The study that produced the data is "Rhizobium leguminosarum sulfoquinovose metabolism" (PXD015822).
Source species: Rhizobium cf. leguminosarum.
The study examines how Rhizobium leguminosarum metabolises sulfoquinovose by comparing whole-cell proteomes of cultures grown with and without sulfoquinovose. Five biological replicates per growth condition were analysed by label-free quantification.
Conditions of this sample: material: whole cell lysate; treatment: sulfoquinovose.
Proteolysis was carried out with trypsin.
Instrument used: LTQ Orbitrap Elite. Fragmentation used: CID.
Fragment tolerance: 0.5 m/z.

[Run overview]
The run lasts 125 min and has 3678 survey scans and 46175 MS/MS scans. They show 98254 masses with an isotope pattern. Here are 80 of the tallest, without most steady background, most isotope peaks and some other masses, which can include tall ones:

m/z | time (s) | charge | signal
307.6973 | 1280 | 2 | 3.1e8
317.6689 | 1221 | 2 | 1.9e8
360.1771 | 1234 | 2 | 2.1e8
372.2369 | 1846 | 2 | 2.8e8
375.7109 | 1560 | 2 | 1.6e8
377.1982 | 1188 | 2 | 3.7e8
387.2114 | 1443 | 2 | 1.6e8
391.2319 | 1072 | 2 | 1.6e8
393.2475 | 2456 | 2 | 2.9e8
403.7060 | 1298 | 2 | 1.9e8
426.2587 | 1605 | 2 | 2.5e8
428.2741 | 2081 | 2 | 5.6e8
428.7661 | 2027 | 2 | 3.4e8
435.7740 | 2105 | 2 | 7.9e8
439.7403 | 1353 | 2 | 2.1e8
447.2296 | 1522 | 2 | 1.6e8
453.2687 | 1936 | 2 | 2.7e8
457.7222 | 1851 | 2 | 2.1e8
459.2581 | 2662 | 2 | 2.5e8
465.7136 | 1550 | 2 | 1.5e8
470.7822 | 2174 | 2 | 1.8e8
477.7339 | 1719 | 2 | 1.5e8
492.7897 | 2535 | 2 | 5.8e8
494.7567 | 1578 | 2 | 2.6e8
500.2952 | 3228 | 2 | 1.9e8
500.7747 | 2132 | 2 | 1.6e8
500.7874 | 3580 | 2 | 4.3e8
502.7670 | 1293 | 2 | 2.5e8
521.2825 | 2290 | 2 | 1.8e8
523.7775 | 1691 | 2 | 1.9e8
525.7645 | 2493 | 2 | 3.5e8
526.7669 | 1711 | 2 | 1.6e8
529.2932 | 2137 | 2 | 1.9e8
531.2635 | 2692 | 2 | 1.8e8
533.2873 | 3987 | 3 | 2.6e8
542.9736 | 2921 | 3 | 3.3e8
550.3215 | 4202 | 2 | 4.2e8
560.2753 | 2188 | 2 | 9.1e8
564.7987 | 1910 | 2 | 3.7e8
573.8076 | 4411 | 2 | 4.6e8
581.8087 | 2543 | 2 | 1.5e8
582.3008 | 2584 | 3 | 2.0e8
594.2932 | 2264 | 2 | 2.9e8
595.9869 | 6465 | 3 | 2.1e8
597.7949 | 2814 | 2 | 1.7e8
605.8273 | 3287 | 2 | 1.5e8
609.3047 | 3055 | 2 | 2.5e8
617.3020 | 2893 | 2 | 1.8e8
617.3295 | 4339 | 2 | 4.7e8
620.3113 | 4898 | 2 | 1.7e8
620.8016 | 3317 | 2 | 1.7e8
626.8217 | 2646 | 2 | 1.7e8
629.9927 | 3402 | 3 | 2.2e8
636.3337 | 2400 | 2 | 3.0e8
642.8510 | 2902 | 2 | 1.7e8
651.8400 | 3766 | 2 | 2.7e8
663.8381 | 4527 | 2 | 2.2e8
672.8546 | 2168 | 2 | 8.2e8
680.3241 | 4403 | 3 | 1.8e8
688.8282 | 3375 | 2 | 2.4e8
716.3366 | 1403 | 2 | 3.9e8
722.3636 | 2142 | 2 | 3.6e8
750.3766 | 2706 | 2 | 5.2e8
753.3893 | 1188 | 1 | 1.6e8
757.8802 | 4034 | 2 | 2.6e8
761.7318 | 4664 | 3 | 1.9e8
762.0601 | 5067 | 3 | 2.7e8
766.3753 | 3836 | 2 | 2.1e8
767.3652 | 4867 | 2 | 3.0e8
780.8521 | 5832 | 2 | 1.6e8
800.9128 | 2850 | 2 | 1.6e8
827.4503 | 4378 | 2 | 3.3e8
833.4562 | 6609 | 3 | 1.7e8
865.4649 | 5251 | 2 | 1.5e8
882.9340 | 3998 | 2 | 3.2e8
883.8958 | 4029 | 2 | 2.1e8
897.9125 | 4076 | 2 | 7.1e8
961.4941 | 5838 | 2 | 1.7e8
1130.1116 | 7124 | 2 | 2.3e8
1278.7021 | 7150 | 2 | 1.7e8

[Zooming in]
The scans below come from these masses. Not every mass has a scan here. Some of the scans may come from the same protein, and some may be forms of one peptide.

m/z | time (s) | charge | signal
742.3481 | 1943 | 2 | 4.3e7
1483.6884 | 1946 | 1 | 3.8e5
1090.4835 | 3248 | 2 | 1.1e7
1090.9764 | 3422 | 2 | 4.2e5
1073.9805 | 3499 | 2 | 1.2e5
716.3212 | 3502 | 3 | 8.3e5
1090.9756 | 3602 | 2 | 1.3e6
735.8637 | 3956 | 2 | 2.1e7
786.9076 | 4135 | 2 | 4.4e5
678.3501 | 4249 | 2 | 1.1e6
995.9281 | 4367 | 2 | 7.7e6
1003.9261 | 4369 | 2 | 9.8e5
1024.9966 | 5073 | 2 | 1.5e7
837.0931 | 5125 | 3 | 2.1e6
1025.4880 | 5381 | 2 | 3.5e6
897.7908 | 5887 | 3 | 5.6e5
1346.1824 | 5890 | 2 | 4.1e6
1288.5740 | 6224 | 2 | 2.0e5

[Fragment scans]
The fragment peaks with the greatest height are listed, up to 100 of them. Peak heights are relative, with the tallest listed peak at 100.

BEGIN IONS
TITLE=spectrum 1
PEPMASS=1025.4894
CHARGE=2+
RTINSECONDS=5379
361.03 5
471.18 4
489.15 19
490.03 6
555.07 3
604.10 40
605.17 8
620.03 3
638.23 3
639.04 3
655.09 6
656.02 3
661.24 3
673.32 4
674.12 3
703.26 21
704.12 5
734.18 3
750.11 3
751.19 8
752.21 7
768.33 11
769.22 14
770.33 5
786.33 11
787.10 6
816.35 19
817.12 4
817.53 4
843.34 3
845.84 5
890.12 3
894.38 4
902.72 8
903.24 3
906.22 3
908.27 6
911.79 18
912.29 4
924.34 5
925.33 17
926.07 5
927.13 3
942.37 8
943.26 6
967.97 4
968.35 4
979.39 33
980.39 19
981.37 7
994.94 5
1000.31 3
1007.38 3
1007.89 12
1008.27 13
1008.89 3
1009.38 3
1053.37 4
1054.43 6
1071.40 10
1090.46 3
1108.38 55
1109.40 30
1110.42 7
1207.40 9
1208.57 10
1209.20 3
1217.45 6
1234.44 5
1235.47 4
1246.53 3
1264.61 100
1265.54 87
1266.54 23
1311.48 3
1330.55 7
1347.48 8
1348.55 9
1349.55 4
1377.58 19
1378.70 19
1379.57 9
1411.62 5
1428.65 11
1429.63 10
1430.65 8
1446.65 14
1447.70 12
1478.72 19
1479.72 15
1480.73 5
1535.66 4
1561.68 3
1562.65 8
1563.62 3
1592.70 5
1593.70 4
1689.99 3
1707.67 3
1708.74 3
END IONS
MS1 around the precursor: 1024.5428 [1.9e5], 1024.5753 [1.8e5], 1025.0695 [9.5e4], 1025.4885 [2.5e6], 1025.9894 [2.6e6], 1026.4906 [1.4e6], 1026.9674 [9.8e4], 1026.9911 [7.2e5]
Interpreted peaks: y3+ +GER at 361.03, y4+ +Q at 489.15, y5+ +D at 604.10, y6+ +V at 703.26, y7+ +L at 816.35, y8+ +Y at 979.39, y9+ +E at 1108.38, y10+ +V at 1207.40, y11+ +G at 1264.61, y12+ +I at 1377.58, y13+ +T at 1478.72, y14+ +N at 1592.70, y15+ +N[Deamidated] at 1707.67, y17++ +LN at 967.97, b6+ at 673.32, b7+ +I at 786.33, b8+ +G at 843.34, b9+ +V at 942.37, b10+ +E at 1071.40, b11+ +Y at 1234.44, b12+ +L at 1347.48, b13+ +V at 1446.65, b14+ +D at 1561.68, y4-H2O+ at 471.18, y9-H2O+ at 1090.46, y11-H2O+ at 1246.53, b5-NH3+ at 555.07, b7-H2O+ at 768.33, b7-NH3+ at 769.22, b9-H2O+ at 924.34, b9-NH3+ at 925.33, b10-H2O+ at 1053.37, b10-NH3+ at 1054.43, b11-NH3+ at 1217.45, b12-NH3+ at 1330.55, b13-H2O+ at 1428.65, y4+ isotope at 490.03, y5+ isotope at 605.17, y6+ isotope at 704.12, b7-NH3+ isotope at 770.33, b9+ isotope at 943.26, y8+ isotope at 980.39, y9+ isotope at 1109.40, b11+ isotope at 1235.47, y11+ isotope at 1265.54, y12+ isotope at 1378.70, b13+ isotope at 1447.70, y13+ isotope at 1479.72, y14+ isotope at 1593.70, y15+ isotope at 1708.74
Candidate: DLNN[Deamidated]NTIGVEYLVDQGER
P(correct): 50%
Also possible: DLN[Deamidated]NNTIGVEYLVDQGER [25%]; DLNNN[Deamidated]TIGVEYLVDQGER [20%]

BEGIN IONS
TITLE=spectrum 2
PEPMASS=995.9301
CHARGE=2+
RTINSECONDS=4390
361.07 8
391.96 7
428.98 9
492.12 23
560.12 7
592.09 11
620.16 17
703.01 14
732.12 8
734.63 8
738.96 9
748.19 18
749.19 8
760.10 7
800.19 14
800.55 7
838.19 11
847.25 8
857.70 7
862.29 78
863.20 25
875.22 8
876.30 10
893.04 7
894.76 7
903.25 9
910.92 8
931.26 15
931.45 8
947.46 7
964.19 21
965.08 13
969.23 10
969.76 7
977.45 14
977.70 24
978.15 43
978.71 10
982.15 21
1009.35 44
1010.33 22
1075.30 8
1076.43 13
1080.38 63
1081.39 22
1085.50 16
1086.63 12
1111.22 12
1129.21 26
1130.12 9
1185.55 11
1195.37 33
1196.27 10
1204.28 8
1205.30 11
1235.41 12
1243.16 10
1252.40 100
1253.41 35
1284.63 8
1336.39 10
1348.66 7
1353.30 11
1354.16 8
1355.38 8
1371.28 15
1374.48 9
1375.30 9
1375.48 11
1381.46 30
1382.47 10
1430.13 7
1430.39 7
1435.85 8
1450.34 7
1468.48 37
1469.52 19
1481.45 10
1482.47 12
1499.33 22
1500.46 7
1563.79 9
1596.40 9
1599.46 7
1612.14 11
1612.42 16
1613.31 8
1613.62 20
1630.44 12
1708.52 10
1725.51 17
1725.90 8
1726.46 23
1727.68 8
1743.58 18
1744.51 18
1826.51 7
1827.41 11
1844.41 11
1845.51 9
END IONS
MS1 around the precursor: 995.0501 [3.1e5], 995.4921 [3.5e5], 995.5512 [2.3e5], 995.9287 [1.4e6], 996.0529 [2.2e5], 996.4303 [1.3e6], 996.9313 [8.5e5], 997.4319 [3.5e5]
Interpreted peaks: y3+ +ITK at 361.07, y4+ +M at 492.12, y5+ +Q at 620.16, y6+ +Q at 748.19, y7+ +N at 862.29, y8+ +F at 1009.35, y9+ +A at 1080.38, y10+ +D at 1195.37, y11+ +G at 1252.40, y12+ +E at 1381.46, y13+ +S at 1468.48, y13++ at 734.63, y14+ +M at 1599.46, y14++ at 800.19, y15++ +D at 857.70, y16++ +F at 931.26, b3+ +EFD at 391.96, b6+ +MSE at 738.96, b9+ +GDA at 982.15, b10+ +F at 1129.21, b11+ +N at 1243.16, b12+ +Q at 1371.28, b13+ +Q at 1499.33, b14+ +M at 1630.44, b15+ +I at 1743.58, y11-NH3+ at 1235.41, y13-H2O+ at 1450.34, b5-H2O+ at 592.09, b8-H2O+ at 893.04, b9-H2O+ at 964.19, b10-H2O+ at 1111.22, b12-H2O+ at 1353.30, b13-H2O+ at 1481.45, b14-H2O+ at 1612.42, b15-H2O+ at 1725.51, b15-NH3+ at 1726.46, b16-H2O+ at 1826.51, y6+ isotope at 749.19, y7+ isotope at 863.20, b9-H2O+ isotope at 965.08, y8+ isotope at 1010.33, y9+ isotope at 1081.39, b10+ isotope at 1130.12, y10+ isotope at 1196.27, y11+ isotope at 1253.41, b12-H2O+ isotope at 1354.16, y12+ isotope at 1382.47, y13+ isotope at 1469.52, b13+ isotope at 1500.46, b14-H2O+ isotope at 1613.31, b15+ isotope at 1744.51
Candidate: EFDMSEGDAFNQQMITK
P(correct): 99%

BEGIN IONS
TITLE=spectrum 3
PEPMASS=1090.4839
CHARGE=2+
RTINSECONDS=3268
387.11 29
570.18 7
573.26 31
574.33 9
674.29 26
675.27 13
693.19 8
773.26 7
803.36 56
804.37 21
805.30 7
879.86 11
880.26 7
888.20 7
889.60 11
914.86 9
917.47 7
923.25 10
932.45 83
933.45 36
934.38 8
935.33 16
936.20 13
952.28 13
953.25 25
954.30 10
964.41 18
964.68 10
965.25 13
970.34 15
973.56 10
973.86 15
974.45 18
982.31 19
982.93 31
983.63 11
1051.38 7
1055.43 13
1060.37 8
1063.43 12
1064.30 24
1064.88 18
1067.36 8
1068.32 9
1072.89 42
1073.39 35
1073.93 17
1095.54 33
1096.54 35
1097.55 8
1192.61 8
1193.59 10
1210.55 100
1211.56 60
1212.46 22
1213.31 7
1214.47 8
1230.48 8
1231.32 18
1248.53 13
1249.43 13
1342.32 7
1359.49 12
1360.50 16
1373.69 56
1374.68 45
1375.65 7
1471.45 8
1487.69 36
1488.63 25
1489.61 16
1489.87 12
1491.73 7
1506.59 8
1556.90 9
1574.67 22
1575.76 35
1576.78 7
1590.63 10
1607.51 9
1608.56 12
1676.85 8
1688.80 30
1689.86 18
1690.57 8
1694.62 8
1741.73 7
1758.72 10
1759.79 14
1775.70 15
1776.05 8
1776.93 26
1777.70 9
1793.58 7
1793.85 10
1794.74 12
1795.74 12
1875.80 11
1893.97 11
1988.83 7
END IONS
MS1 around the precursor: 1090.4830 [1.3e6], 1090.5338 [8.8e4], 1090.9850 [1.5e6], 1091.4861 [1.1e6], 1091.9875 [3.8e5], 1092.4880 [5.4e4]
Interpreted peaks: y5+ at 573.26, y6+ +T at 674.29, y7+ +E at 803.36, y8+ +E at 932.45, y9+ +Y at 1095.54, y10+ +D at 1210.55, y11+ +Y at 1373.69, y12+ +N at 1487.69, y13+ +S at 1574.67, y14+ +N at 1688.80, y17++ +TSS at 982.93, b7+ at 693.19, b9+ +NY at 970.34, b11+ +DY at 1248.53, b13+ +EE at 1506.59, b14+ +T at 1607.51, b15+ +S at 1694.62, b16+ +V at 1793.58, y15-NH3+ at 1758.72, y17-H2O++ at 973.56, b4-H2O+ at 387.11, b9-H2O+ at 952.28, b9-NH3+ at 953.25, b10-H2O+ at 1067.36, b10-NH3+ at 1068.32, b11-H2O+ at 1230.48, b11-NH3+ at 1231.32, b12-H2O+ at 1359.49, b12-NH3+ at 1360.50, b18-NH3+ at 1988.83, y15+ or b16-H2O+ at 1775.70, y5+ isotope at 574.33, y7+ isotope at 804.37, y8+ isotope at 933.45, b9-NH3+ isotope at 954.30, y10+ isotope at 1211.56, b11+ isotope at 1249.43, y11+ isotope at 1374.68, y12+ isotope at 1488.63, y14+ isotope at 1689.86
Candidate: SETSSNSNYDYEETSVVLR
P(correct): 99%

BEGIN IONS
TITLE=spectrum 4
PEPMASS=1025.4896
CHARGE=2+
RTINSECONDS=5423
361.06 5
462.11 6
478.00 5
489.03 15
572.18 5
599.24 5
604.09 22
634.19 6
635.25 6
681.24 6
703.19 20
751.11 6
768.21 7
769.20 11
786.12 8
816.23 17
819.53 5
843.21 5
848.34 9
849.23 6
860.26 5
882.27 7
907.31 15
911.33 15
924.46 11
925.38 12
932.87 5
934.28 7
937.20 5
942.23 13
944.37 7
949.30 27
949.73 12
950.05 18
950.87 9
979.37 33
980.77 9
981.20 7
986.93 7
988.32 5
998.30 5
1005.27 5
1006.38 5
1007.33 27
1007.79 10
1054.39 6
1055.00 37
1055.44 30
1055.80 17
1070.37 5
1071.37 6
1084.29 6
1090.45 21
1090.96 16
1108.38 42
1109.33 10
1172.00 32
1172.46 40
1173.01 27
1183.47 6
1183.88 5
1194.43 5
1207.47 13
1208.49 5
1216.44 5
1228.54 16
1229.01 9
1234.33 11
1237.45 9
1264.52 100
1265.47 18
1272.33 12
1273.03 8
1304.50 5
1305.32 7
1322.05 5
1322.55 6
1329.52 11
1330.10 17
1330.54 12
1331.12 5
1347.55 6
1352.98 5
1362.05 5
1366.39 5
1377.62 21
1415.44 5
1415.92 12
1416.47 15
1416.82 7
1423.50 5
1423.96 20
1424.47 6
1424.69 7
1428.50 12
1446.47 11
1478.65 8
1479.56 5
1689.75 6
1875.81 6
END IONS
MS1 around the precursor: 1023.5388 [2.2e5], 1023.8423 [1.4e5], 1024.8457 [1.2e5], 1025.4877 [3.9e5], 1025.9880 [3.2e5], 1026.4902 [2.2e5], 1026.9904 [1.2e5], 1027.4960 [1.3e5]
Interpreted peaks: y3+ +GER at 361.06, y4+ +Q at 489.03, y5+ +D at 604.09, y6+ +V at 703.19, y7+ +L at 816.23, y8+ +Y at 979.37, y9+ +E at 1108.38, y10+ +V at 1207.47, y11+ +G at 1264.52, y12+ +I at 1377.62, y13+ +T at 1478.65, y16++ +NNN[Deamidated] at 911.33, b5+ at 572.18, b7+ +TI at 786.12, b8+ +G at 843.21, b9+ +V at 942.23, b10+ +E at 1071.37, b11+ +Y at 1234.33, b12+ +L at 1347.55, b13+ +V at 1446.47, b17+ at 1875.81, y9-H2O+ at 1090.45, b7-H2O+ at 768.21, b7-NH3+ at 769.20, b9-NH3+ at 925.38, b10-NH3+ at 1054.39, b11-H2O+ at 1216.44, b12-H2O+ at 1329.52, b12-NH3+ at 1330.54, b13-H2O+ at 1428.50, y9+ isotope at 1109.33, y10+ isotope at 1208.49, y11+ isotope at 1265.47, y13+ isotope at 1479.56
Candidate: DLNNN[Deamidated]TIGVEYLVDQGER
P(correct): 40%
Also possible: DLN[Deamidated]NNTIGVEYLVDQGER [30%]; DLNN[Deamidated]NTIGVEYLVDQGER [25%]

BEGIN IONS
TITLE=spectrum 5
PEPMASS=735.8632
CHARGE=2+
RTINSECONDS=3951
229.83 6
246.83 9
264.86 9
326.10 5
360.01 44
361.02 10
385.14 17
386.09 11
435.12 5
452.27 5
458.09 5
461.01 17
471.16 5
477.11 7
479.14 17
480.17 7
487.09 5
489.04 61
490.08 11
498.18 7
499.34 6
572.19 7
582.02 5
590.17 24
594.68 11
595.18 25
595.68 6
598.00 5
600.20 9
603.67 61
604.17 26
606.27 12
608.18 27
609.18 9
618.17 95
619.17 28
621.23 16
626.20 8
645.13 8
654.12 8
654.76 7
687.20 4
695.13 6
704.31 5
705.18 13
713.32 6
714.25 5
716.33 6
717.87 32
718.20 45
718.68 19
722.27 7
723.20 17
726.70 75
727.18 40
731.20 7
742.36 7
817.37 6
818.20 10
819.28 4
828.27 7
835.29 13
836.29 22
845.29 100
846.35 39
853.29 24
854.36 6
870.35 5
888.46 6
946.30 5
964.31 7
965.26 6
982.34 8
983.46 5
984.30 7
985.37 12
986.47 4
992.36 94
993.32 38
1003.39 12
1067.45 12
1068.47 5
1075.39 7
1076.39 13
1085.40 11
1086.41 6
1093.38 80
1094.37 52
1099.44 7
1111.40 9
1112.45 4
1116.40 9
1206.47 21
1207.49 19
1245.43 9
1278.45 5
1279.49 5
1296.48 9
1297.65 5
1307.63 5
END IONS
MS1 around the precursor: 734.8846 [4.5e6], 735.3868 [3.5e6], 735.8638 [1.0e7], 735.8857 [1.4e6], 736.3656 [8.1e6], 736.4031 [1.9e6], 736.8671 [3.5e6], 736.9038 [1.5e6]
Interpreted peaks: y3+ +GQR at 360.01, y4+ +E at 489.04, y5+ +E at 618.17, y6+ +I at 731.20, y7+ +N at 845.29, y8+ +F at 992.36, y9+ +T at 1093.38, y10+ +L at 1206.47, y10++ at 603.67, y11+ +T at 1307.63, b2+ +YT at 264.86, b4+ +LT at 479.14, b5+ +F at 626.20, b7+ +NI at 853.29, b8+ +E at 982.34, b9+ +E at 1111.40, b11+ +GQ at 1296.48, y4-H2O+ at 471.16, y5-H2O+ at 600.20, y6-H2O+ at 713.32, y7-NH3+ at 828.27, y9-H2O+ at 1075.39, y9-NH3+ at 1076.39, y10-H2O++ at 594.68, b4-H2O+ at 461.01, b5-H2O+ at 608.18, b6-H2O+ at 722.27, b6-NH3+ at 723.20, b7-H2O+ at 835.29, b7-NH3+ at 836.29, b8-H2O+ at 964.31, b11-H2O+ at 1278.45, b11-NH3+ at 1279.49, precursor-H2O++ at 726.70, y3+ isotope at 361.02, b4+ isotope at 480.17, y4+ isotope at 490.08, b5-H2O+ isotope at 609.18, y5+ isotope at 619.17, y7+ isotope at 846.35, b7+ isotope at 854.36, b8+ isotope at 983.46, y8+ isotope at 993.32, y9+ isotope at 1094.37, b9+ isotope at 1112.45, y10+ isotope at 1207.49, b11+ isotope at 1297.65
Candidate: YTLTFNIEEGQR
P(correct): 99%

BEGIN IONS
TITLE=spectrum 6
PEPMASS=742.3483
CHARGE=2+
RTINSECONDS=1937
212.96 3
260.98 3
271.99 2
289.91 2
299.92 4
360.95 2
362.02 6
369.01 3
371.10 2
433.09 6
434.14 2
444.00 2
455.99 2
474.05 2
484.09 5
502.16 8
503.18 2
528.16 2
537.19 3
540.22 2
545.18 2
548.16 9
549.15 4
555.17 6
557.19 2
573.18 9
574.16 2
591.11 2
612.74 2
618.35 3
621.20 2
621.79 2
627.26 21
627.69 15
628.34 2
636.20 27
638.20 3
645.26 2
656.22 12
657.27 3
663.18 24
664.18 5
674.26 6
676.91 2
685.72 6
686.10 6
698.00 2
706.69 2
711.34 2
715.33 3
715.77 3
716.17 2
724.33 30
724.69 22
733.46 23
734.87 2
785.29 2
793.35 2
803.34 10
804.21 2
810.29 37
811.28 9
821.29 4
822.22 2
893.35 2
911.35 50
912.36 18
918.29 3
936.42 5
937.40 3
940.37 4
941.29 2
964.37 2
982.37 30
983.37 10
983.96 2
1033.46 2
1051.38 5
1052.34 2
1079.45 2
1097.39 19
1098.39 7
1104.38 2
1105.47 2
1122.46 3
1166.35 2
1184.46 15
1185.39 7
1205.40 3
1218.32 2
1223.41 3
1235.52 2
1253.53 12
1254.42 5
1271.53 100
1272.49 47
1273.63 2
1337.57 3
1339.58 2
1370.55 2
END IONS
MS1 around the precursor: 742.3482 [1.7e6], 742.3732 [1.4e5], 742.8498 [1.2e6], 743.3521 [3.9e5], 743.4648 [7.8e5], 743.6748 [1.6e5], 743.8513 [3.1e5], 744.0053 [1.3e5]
Interpreted peaks: y2+ +NK at 260.98, y3+ +T at 362.02, y4+ +A at 433.09, y5+ +D at 548.16, y6+ +D at 663.18, y7+ +F at 810.29, y8+ +T at 911.35, y9+ +A at 982.37, y10+ +D at 1097.39, y11+ +S at 1184.46, y12+ +S at 1271.53, y12++ at 636.20, y13++ +V at 685.72, b2+ +IV at 212.96, b5+ +SSD at 502.16, b6+ +A at 573.18, b7+ +T at 674.26, b8+ +F at 821.29, b9+ +D at 936.42, b10+ +D at 1051.38, b11+ +A at 1122.46, b12+ +T at 1223.41, b13+ +N at 1337.57, y10-H2O+ at 1079.45, y12-H2O+ at 1253.53, y12-H2O++ at 627.26, b5-H2O+ at 484.09, b6-H2O+ at 555.17, b7-H2O+ at 656.22, b8-H2O+ at 803.34, b9-H2O+ at 918.29, b10-H2O+ at 1033.46, b11-H2O+ at 1104.38, b12-H2O+ at 1205.40, a6+ at 545.18, precursor-H2O++ at 733.46, y4+ isotope at 434.14, b5+ isotope at 503.18, b6+ isotope at 574.16, b7-H2O+ isotope at 657.27, y6+ isotope at 664.18, b8-H2O+ isotope at 804.21, y7+ isotope at 811.28, b8+ isotope at 822.22, y8+ isotope at 912.36, b9+ isotope at 937.40, y9+ isotope at 983.37, b10+ isotope at 1052.34, y10+ isotope at 1098.39, y11+ isotope at 1185.39, y12+ isotope at 1272.49
Candidate: IVSSDATFDDATNK
P(correct): 99%

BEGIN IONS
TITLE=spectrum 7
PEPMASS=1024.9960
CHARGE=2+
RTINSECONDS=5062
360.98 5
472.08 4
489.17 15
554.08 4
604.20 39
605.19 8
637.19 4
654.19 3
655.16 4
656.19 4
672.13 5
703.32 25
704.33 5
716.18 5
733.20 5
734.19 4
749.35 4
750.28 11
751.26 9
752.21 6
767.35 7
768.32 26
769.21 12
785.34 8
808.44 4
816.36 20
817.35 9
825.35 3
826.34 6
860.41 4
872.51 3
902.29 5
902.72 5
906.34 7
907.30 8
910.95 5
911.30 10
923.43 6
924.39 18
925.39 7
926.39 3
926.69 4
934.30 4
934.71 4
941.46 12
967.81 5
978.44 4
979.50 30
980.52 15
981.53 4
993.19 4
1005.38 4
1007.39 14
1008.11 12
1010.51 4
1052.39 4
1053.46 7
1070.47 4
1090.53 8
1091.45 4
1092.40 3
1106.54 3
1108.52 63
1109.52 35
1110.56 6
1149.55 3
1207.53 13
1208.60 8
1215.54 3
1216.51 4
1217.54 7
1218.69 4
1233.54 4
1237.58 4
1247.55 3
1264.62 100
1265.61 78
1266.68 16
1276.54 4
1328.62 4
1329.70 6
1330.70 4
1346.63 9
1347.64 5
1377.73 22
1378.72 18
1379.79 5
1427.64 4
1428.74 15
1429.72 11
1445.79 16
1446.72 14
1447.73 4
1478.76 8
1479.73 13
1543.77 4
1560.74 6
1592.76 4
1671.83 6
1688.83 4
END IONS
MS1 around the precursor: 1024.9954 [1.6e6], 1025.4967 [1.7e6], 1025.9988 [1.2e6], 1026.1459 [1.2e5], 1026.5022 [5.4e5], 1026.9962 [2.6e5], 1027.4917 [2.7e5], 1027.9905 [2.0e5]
Interpreted peaks: y4+ at 489.17, y5+ +D at 604.20, y6+ +V at 703.32, y7+ +L at 816.36, y8+ +Y at 979.50, y9+ +E at 1108.52, y10+ +V at 1207.53, y11+ +G at 1264.62, y12+ +I at 1377.73, y13+ +T at 1478.76, y14+ +N at 1592.76, y16++ +NN at 910.95, b7+ at 785.34, b9+ +GV at 941.46, b10+ +E at 1070.47, b11+ +Y at 1233.54, b12+ +L at 1346.63, b13+ +V at 1445.79, b14+ +D at 1560.74, y9-H2O+ at 1090.53, y11-NH3+ at 1247.55, b6-H2O+ at 654.19, b7-H2O+ at 767.35, b7-NH3+ at 768.32, b8-NH3+ at 825.35, b9-H2O+ at 923.43, b9-NH3+ at 924.39, b10-NH3+ at 1053.46, b11-H2O+ at 1215.54, b11-NH3+ at 1216.51, b12-H2O+ at 1328.62, b12-NH3+ at 1329.70, b13-H2O+ at 1427.64, b13-NH3+ at 1428.74, b14-NH3+ at 1543.77, b15-NH3+ at 1671.83, y5+ isotope at 605.19, y6+ isotope at 704.33, b7-NH3+ isotope at 769.21, y7+ isotope at 817.35, b9-NH3+ isotope at 925.39, y8+ isotope at 980.52, y9+ isotope at 1109.52, y10+ isotope at 1208.60, y11+ isotope at 1265.61, b12-NH3+ isotope at 1330.70, b12+ isotope at 1347.64, y12+ isotope at 1378.72, b13-NH3+ isotope at 1429.72, b13+ isotope at 1446.72
Candidate: DLNNNTIGVEYLVDQGER
P(correct): 99%

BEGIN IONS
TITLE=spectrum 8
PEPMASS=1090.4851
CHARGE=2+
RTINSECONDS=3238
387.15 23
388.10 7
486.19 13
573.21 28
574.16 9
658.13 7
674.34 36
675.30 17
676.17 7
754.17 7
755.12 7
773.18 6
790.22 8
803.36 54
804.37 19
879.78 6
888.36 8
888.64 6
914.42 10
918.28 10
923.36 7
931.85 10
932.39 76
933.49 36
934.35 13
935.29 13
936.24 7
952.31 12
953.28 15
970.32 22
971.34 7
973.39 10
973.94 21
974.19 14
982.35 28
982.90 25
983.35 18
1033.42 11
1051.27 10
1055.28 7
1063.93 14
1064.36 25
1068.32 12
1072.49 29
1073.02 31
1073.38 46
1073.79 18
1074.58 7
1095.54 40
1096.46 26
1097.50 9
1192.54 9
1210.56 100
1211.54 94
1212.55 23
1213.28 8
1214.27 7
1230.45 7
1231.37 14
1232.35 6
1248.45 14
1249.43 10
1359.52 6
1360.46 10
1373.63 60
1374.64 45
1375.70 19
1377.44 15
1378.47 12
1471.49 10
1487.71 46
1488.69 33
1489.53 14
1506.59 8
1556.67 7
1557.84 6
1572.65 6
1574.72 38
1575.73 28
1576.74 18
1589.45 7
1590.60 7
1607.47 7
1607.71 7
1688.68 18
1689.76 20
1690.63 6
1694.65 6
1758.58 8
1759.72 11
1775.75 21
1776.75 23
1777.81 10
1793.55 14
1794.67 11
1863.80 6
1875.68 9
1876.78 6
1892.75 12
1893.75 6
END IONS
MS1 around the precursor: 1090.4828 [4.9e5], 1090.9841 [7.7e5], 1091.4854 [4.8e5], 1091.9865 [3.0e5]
Same precursor as scan 3. Recurring here: scan 3's y7+, y8+, y9+, y10+, y11+, y12+, y13+ and y14+.
Interpreted peaks: y4+ at 486.19, y5+ +S at 573.21, y6+ +T at 674.34, y7+ +E at 803.36, y8+ +E at 932.39, y9+ +Y at 1095.54, y10+ +D at 1210.56, y11+ +Y at 1373.63, y12+ +N at 1487.71, y13+ +S at 1574.72, y14+ +N at 1688.68, y15+ +S at 1775.75, y15++ at 888.36, y16++ +S at 931.85, y17++ +T at 982.35, b9+ at 970.32, b11+ +DY at 1248.45, b12+ +E at 1377.44, b13+ +E at 1506.59, b14+ +T at 1607.71, b15+ +S at 1694.65, b16+ +V at 1793.55, b17+ +V at 1892.75, y8-H2O+ at 914.42, y10-H2O+ at 1192.54, y13-H2O+ at 1556.67, b8-NH3+ at 790.22, b9-H2O+ at 952.31, b9-NH3+ at 953.28, b10-NH3+ at 1068.32, b11-H2O+ at 1230.45, b11-NH3+ at 1231.37, b12-H2O+ at 1359.52, b12-NH3+ at 1360.46, b14-H2O+ at 1589.45, b17-NH3+ at 1875.68, b4-H2O+ or y3+ at 387.15, y5+ isotope at 574.16, y7+ isotope at 804.37, y8+ isotope at 933.49, b9+ isotope at 971.34, y9+ isotope at 1096.46, y10+ isotope at 1211.54, b11-NH3+ isotope at 1232.35, b11+ isotope at 1249.43, y11+ isotope at 1374.64, b12+ isotope at 1378.47, y12+ isotope at 1488.69, y13-H2O+ isotope at 1557.84, y13+ isotope at 1575.73, y14+ isotope at 1689.76, y15+ isotope at 1776.75, b16+ isotope at 1794.67, b17-NH3+ isotope at 1876.78, b17+ isotope at 1893.75
Candidate: SETSSNSNYDYEETSVVLR
P(correct): 99%

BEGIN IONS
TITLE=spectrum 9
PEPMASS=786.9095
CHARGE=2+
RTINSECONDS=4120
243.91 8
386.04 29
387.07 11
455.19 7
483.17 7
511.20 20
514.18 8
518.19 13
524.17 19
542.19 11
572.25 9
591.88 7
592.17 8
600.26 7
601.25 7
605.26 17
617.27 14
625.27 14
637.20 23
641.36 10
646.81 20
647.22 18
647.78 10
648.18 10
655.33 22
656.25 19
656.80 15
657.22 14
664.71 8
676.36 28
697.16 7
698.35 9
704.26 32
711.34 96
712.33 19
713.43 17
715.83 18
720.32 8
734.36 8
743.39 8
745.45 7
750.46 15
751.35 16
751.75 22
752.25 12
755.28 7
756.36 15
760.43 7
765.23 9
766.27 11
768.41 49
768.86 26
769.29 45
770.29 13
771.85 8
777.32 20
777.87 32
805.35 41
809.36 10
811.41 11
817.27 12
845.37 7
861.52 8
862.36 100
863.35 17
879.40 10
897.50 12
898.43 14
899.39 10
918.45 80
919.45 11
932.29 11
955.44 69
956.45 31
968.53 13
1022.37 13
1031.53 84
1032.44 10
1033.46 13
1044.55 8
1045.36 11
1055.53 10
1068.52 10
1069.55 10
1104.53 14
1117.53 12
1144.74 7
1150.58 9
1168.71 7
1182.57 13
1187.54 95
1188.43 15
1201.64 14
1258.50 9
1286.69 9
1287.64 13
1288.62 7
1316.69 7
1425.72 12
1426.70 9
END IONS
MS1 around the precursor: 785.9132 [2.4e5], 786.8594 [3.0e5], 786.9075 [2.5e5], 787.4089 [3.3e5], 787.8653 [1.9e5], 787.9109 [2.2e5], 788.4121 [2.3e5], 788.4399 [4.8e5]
Interpreted peaks: y4+ at 518.19, y5+ +S at 605.26, y6+ +A at 676.36, y7+ +E at 805.35, y8+ +L at 918.45, y9+ +L at 1031.53, y10+ +L at 1144.74, y11+ +G at 1201.64, y12+ +D at 1316.69, y14++ +GG at 715.83, b7+ at 542.19, b8+ +L at 655.33, b9+ +L at 768.41, b10+ +E at 897.50, b11+ +A at 968.53, b12+ +S at 1055.53, b13+ +I at 1168.71, b7-H2O+ at 524.17, b9-H2O+ at 750.46, b10-H2O+ at 879.40, b13-H2O+ at 1150.58, a7+ at 514.18, y15++ or b9-NH3+ at 751.35, precursor-H2O++ at 777.87, y8+ isotope at 919.45, y9+ isotope at 1032.44
Candidate: AAGGDGLLLEASIEEK
P(correct): 99%

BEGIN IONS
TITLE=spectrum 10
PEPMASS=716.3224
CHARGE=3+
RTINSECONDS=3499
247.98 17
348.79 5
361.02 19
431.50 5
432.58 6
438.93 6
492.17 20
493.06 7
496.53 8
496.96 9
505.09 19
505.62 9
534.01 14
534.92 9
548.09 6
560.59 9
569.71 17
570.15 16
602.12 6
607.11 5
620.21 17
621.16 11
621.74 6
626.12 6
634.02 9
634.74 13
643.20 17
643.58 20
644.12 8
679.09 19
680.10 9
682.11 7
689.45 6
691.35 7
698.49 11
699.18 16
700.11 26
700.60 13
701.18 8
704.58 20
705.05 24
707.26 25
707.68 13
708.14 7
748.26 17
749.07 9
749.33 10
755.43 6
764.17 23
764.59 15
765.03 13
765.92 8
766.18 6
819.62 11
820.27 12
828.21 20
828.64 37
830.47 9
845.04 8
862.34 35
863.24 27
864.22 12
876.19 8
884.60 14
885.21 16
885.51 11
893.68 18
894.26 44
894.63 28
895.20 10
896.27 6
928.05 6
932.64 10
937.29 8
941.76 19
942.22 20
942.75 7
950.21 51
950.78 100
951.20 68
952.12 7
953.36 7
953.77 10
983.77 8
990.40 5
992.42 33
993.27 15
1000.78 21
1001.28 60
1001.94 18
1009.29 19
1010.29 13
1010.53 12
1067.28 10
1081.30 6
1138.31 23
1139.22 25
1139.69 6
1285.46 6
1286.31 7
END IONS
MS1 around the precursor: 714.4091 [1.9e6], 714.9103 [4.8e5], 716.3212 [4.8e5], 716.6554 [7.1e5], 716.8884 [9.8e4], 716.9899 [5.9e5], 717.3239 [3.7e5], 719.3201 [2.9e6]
Relative to scan 2, the neutral mass is about 156.10 Da heavier. The peaks in common include that scan's y3+, y4+, y5+, y6+, y7+ and y8+. Moved by the same mass: scan 2's b3+ to 548.09 (b4+ here), b9+ to 1138.31 (b10+ here), b10+ to 1285.46 (b11+ here).
Interpreted peaks: y2+ +TK at 247.98, y3+ +I at 361.02, y4+ +M at 492.17, y5+ +Q at 620.21, y6+ +Q at 748.26, y7+ +N at 862.34, y8+ +F at 1009.29, b4+ at 548.09, b5+ +M at 679.09, b9+ at 1067.28, b9++ at 534.01, b10+ +A at 1138.31, b10++ at 569.71, b11+ +F at 1285.46, b11++ at 643.20, b12++ +N at 700.11, b13++ +Q at 764.17, b14++ +Q at 828.64, b15++ +M at 894.26, b16++ +I at 950.78, b17++ +T at 1001.28, y5-H2O+ at 602.12, y4+ isotope at 493.06, b5+ isotope at 680.10, y6+ isotope at 749.07, y8+ isotope at 1010.29
Candidate: REFDMSEGDAFNQQMITK
P(correct): 99%

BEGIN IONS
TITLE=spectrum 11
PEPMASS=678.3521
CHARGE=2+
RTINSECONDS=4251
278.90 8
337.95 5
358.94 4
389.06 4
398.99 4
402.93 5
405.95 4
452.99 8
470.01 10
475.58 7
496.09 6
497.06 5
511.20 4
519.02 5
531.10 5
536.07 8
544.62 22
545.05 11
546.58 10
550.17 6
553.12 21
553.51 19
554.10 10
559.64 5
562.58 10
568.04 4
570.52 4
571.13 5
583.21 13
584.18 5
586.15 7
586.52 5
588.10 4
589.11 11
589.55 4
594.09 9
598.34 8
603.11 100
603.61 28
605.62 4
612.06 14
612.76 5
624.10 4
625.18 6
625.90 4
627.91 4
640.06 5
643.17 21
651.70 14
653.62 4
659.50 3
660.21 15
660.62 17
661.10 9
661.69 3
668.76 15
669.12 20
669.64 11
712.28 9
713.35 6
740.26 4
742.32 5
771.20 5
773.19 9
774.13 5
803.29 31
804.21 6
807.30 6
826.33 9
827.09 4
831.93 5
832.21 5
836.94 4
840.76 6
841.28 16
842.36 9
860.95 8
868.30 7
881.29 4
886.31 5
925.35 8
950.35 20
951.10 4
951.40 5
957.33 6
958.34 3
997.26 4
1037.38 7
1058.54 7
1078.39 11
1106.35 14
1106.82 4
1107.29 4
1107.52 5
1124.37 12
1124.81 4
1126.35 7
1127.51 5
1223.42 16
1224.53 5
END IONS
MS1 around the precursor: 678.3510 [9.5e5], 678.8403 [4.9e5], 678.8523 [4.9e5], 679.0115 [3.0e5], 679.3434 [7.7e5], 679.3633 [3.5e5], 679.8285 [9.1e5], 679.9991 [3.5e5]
Interpreted peaks: y5+ at 553.12, y7+ +GY at 773.19, y8+ +L at 886.31, y9+ +A at 957.33, b4+ at 470.01, b5+ +L at 583.21, b7+ +GY at 803.29, b8+ +F at 950.35, b9+ +S at 1037.38, b10+ +S at 1124.37, b11+ +V at 1223.42, y4-NH3+ at 389.06, y5-NH3+ at 536.07, y8-H2O+ at 868.30, b10-H2O+ at 1106.35, b11-H2O++ at 603.11, precursor-H2O++ at 669.12, b5+ isotope at 584.18, y7+ isotope at 774.13, b7+ isotope at 804.21, y9+ isotope at 958.34, b11+ isotope at 1224.53
Candidate: RLEALGYFSSVN
P(correct): 99%

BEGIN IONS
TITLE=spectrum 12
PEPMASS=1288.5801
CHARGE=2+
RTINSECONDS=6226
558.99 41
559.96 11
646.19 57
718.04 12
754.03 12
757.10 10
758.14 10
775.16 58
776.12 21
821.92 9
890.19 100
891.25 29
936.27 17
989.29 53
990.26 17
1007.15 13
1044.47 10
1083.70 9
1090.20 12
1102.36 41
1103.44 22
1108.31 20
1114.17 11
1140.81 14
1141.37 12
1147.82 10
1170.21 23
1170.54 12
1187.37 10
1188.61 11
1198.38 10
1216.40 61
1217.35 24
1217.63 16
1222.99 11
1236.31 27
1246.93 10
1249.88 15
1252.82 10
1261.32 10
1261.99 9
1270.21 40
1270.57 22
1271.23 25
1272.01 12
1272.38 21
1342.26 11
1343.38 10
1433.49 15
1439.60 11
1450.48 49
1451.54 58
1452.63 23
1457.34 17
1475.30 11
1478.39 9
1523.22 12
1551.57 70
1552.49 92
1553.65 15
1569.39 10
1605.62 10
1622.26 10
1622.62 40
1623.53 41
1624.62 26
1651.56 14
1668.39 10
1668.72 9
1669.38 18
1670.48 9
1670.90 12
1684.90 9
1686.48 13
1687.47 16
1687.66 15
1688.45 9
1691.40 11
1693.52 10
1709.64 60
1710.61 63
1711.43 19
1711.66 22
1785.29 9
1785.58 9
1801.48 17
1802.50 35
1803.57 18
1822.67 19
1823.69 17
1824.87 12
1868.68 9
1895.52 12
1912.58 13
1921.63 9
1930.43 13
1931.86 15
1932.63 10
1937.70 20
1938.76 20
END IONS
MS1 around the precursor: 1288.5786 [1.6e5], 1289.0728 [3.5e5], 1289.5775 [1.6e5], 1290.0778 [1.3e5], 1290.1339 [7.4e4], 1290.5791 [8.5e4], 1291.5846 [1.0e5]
Interpreted peaks: y4+ at 558.99, y5+ +S at 646.19, y6+ +E at 775.16, y7+ +D at 890.19, y8+ +V at 989.29, y9+ +L at 1102.36, y10+ +N at 1216.40, y12+ +YA at 1450.48, y13+ +T at 1551.57, y14+ +A at 1622.62, y15+ +S at 1709.64, y16+ +L at 1822.67, y17+ +D at 1937.70, b7+ at 754.03, b16+ at 1686.48, y12-NH3+ at 1433.49, y14-NH3+ at 1605.62, b9-H2O+ at 936.27, b10-H2O+ at 1007.15, b11-H2O+ at 1108.31, b18-H2O+ at 1912.58, y4+ isotope at 559.96, y6+ isotope at 776.12, y7+ isotope at 891.25, y8+ isotope at 990.26, y9+ isotope at 1103.44, y10+ isotope at 1217.35, y14+ isotope at 1623.53, b16+ isotope at 1687.47, y15+ isotope at 1710.61, y16+ isotope at 1823.69, y17+ isotope at 1938.76
Candidate: YDGDTSDLSATYANLVDESPWTR
P(correct): 90%

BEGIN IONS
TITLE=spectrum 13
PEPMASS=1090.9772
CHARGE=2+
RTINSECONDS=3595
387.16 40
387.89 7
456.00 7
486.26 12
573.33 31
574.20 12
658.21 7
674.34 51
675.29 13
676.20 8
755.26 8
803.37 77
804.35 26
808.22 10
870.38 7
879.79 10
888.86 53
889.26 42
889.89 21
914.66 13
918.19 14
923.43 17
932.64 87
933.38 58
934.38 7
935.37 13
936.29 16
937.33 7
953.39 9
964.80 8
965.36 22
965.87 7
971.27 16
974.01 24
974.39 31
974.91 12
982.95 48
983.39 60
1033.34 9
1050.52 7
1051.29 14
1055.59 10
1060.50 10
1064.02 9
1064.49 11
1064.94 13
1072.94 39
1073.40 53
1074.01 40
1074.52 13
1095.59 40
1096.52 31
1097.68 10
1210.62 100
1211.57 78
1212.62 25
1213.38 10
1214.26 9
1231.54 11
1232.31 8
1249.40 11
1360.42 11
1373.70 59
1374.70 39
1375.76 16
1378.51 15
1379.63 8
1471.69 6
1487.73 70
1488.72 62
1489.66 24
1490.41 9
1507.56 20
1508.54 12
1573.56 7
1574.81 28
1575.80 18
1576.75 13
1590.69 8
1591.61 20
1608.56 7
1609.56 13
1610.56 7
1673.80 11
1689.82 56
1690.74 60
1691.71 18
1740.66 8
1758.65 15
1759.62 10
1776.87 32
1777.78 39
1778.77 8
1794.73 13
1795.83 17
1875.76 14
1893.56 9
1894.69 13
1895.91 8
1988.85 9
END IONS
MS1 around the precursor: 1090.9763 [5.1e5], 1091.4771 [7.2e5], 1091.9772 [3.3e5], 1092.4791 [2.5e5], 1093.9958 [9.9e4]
Compared with scan 8, the neutral mass is about 0.98 Da heavier. The peaks in common include that scan's y4+, y5+, y6+, y7+, y9+, y10+, y11+ and y15++.
Interpreted peaks: y4+ at 486.26, y5+ +S at 573.33, y6+ +T at 674.34, y7+ +E at 803.37, y9+ +YE at 1095.59, y10+ +D at 1210.62, y11+ +Y at 1373.70, y12+ +N[Deamidated] at 1488.72, y14+ +NS at 1689.82, y15+ +S at 1776.87, y15++ at 888.86, y17++ +TS at 983.39, b8+ at 808.22, b9+ +Y at 971.27, b11+ +DY at 1249.40, b12+ +E at 1378.51, b13+ +E at 1507.56, b14+ +T at 1608.56, b16+ +SV at 1794.73, y12-NH3+ at 1471.69, b9-H2O+ at 953.39, b11-H2O+ at 1231.54, b12-H2O+ at 1360.42, b14-H2O+ at 1590.69, b14-NH3+ at 1591.61, b17-H2O+ at 1875.76, b18-H2O+ at 1988.85, b4-H2O+ or y3+ at 387.16, y8+ or y16++ at 932.64, y5+ isotope at 574.20, y7+ isotope at 804.35, y9+ isotope at 1096.52, y10+ isotope at 1211.57, y11+ isotope at 1374.70, b12+ isotope at 1379.63, y12+ isotope at 1489.66, b13+ isotope at 1508.54, y14+ isotope at 1690.74, b16+ isotope at 1795.83
Candidate: SETSSNSN[Deamidated]YDYEETSVVLR
P(correct): 90%
Also possible: SETSSN[Deamidated]SNYDYEETSVVLR [5%]

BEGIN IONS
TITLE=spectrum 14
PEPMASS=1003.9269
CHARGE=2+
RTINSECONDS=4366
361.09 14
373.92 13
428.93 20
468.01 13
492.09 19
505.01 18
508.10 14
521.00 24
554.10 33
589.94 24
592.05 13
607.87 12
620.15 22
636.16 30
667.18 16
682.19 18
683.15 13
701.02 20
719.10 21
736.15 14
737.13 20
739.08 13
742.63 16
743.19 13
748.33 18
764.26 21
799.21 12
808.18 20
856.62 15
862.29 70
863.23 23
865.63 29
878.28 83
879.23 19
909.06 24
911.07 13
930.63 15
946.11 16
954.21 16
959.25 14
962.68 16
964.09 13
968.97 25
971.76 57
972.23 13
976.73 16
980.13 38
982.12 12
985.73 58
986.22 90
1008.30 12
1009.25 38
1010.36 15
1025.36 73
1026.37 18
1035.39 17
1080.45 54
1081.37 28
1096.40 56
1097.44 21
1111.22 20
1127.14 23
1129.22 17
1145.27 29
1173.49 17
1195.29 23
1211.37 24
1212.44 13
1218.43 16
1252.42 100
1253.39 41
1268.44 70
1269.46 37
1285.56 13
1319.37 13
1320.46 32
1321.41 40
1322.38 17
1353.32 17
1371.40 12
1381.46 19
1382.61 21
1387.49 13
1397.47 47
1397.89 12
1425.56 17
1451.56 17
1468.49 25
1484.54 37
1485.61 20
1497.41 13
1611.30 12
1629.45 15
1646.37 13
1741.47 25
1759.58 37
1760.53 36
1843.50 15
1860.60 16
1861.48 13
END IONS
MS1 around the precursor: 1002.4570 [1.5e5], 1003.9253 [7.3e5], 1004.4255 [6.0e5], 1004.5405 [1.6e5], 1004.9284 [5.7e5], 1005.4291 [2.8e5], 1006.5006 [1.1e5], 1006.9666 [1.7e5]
Compared with scan 2, the neutral mass is about 15.99 Da heavier. Shared peaks include that scan's b6+, b9+, b10+, b12+ and y3+. Moved by the same mass: scan 2's b14+ to 1646.37, b15+ to 1759.58, y4+ to 508.10, y5+ to 636.16, y6+ to 764.26.
Interpreted peaks: y3+ +ITK at 361.09, y4+ +M[Oxidation] at 508.10, y5+ +Q at 636.16, y6+ +Q at 764.26, y7+ +N at 878.28, y8+ +F at 1025.36, y9+ +A at 1096.40, y10+ +D at 1211.37, y11+ +G at 1268.44, y12+ +E at 1397.47, y13+ +S at 1484.54, y14++ +M at 808.18, b6+ at 739.08, b8+ +GD at 911.07, b9+ +A at 982.12, b10+ +F at 1129.22, b12+ +NQ at 1371.40, b14+ +QM[Oxidation] at 1646.37, b15+ +I at 1759.58, b16+ +T at 1860.60, y8-NH3+ at 1008.30, b3-H2O+ at 373.92, b4-H2O+ at 505.01, b5-H2O+ at 592.05, b10-H2O+ at 1111.22, b12-H2O+ at 1353.32, b14-NH3+ at 1629.45, b15-H2O+ at 1741.47, b16-NH3+ at 1843.50, a9+ at 954.21, y7+ isotope at 879.23, y8+ isotope at 1026.37, y9+ isotope at 1097.44, y10+ isotope at 1212.44, y11+ isotope at 1269.46, y13+ isotope at 1485.61, b15+ isotope at 1760.53, b16+ isotope at 1861.48
Candidate: EFDMSEGDAFNQQM[Oxidation]ITK
P(correct): 90%
Also possible: EFDM[Oxidation]SEGDAFNQQMITK [5%]

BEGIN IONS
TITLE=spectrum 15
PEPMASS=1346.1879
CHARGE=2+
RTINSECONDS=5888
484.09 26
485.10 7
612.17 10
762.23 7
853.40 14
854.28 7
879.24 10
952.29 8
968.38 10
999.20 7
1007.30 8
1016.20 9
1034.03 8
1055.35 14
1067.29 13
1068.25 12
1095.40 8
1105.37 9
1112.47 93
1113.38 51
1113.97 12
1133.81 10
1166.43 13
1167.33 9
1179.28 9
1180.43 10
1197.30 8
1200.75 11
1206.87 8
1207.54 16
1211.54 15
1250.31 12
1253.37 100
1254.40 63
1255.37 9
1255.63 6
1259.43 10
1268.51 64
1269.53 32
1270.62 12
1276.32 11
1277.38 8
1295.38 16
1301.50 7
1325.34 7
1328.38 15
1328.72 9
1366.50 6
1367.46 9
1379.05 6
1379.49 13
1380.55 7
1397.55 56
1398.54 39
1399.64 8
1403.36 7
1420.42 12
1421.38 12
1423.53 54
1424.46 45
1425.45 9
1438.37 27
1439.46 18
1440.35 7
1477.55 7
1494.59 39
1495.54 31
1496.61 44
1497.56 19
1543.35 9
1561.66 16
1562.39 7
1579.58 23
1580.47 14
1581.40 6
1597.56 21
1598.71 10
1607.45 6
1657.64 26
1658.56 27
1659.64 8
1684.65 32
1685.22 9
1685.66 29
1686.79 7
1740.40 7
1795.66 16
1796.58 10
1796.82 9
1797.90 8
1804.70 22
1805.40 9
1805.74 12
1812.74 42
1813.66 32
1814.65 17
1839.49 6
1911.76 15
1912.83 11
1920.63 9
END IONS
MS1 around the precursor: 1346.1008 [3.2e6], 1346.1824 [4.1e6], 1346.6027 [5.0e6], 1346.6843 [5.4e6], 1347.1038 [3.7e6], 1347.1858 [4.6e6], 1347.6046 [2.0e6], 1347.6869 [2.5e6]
Interpreted peaks: y4+ at 484.09, y5+ +Q at 612.17, y7+ +QL at 853.40, y8+ +D at 968.38, y9+ +S at 1055.35, y10+ +G at 1112.47, y11+ +V at 1211.54, y12+ +G at 1268.51, y13+ +E at 1397.55, y14+ +V at 1496.61, y15+ +T at 1597.56, y16+ +S at 1684.65, y17+ +Q at 1812.74, y18+ +V at 1911.76, y23++ at 1206.87, b8+ at 879.24, b9+ +Q at 1007.30, b13+ at 1423.53, b15+ +GV at 1579.58, y10-NH3+ at 1095.40, b7-H2O+ at 762.23, b15-H2O+ at 1561.66, y4+ isotope at 485.10, y7+ isotope at 854.28, y10+ isotope at 1113.38, y12+ isotope at 1269.53, y13+ isotope at 1398.54, b13+ isotope at 1424.46, y14+ isotope at 1497.56, b15+ isotope at 1580.47, y15+ isotope at 1598.71, y17+ isotope at 1813.66, y18+ isotope at 1912.83
Candidate: YDFGPVTVQSTVEGVGSDQLQPLVR
P(correct): 99%

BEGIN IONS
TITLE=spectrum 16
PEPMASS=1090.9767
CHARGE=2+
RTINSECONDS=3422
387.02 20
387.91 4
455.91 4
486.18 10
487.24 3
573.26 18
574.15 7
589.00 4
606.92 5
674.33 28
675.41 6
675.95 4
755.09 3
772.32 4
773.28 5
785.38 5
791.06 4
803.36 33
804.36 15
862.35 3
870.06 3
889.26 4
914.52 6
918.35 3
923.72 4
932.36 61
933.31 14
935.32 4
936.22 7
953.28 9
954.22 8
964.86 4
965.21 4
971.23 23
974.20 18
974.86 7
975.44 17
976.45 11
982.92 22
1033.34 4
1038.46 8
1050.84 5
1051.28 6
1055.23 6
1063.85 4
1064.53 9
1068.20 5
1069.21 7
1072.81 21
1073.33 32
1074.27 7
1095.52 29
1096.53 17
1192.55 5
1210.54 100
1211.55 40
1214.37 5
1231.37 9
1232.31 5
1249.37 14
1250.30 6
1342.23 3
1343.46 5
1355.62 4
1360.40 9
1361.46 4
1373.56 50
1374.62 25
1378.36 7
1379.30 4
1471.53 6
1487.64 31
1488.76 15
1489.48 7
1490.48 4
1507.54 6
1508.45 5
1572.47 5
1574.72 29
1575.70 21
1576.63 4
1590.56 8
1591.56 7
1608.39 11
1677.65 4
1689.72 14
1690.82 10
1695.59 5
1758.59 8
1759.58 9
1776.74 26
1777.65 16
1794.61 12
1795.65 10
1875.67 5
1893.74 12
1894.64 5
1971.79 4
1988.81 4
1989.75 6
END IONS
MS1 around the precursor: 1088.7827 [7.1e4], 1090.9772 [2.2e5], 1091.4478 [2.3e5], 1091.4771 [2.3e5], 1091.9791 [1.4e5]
The same precursor as scan 13, but 3 min earlier. A modification may sit on another residue here, which would move the fragments between the two sites. Recurring here: that scan's y6+, y7+, y9+, y10+, y11+, y14+, y15+ and y17++.
Interpreted peaks: y4+ at 486.18, y5+ +S at 573.26, y6+ +T at 674.33, y7+ +E at 803.36, y9+ +YE at 1095.52, y10+ +D at 1210.54, y11+ +Y at 1373.56, y12+ +N at 1487.64, y13+ +S at 1574.72, y14+ +N[Deamidated] at 1689.72, y15+ +S at 1776.74, y17++ +TS at 982.92, b9+ at 971.23, b11+ +DY at 1249.37, b12+ +E at 1378.36, b13+ +E at 1507.54, b14+ +T at 1608.39, b15+ +S at 1695.59, b16+ +V at 1794.61, b17+ +V at 1893.74, y7-H2O+ at 785.38, y10-H2O+ at 1192.55, y11-H2O+ at 1355.62, y18-H2O++ at 1038.46, b4-H2O+ at 387.02, b9-H2O+ at 953.28, b10-H2O+ at 1068.20, b10-NH3+ at 1069.21, b11-H2O+ at 1231.37, b12-H2O+ at 1360.40, b13-H2O+ at 1489.48, b14-H2O+ at 1590.56, b15-H2O+ at 1677.65, b17-H2O+ at 1875.67, b18-H2O+ at 1988.81, b18-NH3+ at 1989.75, y8+ or y16++ at 932.36, b4-H2O+ isotope at 387.91, y4+ isotope at 487.24, y5+ isotope at 574.15, y6+ isotope at 675.41, y7+ isotope at 804.36, y9+ isotope at 1096.53, y10+ isotope at 1211.55, b11+ isotope at 1250.30, y11+ isotope at 1374.62, b12+ isotope at 1379.30, y12+ isotope at 1488.76, b13+ isotope at 1508.45, y13+ isotope at 1575.70, y14+ isotope at 1690.82, y15+ isotope at 1777.65, b16+ isotope at 1795.65, b17+ isotope at 1894.64
Candidate: SETSSN[Deamidated]SNYDYEETSVVLR
P(correct): 50%
Also possible: SETSSNSN[Deamidated]YDYEETSVVLR [45%]

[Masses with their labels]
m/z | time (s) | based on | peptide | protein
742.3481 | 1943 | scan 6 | IVSSDATFDDATNK | bamA
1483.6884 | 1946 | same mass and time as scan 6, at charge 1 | IVSSDATFDDATNK | bamA
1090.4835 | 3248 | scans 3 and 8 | SETSSNSNYDYEETSVVLR | bamA
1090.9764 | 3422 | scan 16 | SETSSN[Deamidated]SNYDYEETSVVLR (site uncertain) | bamA
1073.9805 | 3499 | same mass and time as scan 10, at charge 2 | REFDMSEGDAFNQQMITK | bamA
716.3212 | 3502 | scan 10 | REFDMSEGDAFNQQMITK | bamA
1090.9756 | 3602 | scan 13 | SETSSNSN[Deamidated]YDYEETSVVLR (site uncertain) | bamA
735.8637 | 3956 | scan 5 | YTLTFNIEEGQR | bamA
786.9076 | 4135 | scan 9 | AAGGDGLLLEASIEEK | bamA
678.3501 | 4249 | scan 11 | RLEALGYFSSVN | bamA
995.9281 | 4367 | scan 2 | EFDMSEGDAFNQQMITK | bamA
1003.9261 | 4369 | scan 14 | EFDMSEGDAFNQQM[Oxidation]ITK (site uncertain) | bamA
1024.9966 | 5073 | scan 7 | DLNNNTIGVEYLVDQGER | bamA
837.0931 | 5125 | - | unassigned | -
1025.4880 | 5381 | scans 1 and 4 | DLNN[Deamidated]NTIGVEYLVDQGER (site uncertain) | bamA
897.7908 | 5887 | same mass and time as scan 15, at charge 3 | YDFGPVTVQSTVEGVGSDQLQPLVR | bamA
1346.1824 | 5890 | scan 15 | YDFGPVTVQSTVEGVGSDQLQPLVR | bamA
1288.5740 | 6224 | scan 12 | YDGDTSDLSATYANLVDESPWTR | bamA

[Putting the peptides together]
- Scans 1, 2, 3, 4, 5, 6, 7, 8, 9, 10, 11, 12, 13, 14, 15 and 16: 10 peptides of Outer membrane protein assembly factor BamA (bamA, A0A7Y2R3Z4, Rhizobium laguerreae). These scans cover residues 252-302, 342-359, 380-397, 401-412, 445-460, 506-524 and 546-568 of its 777 residues.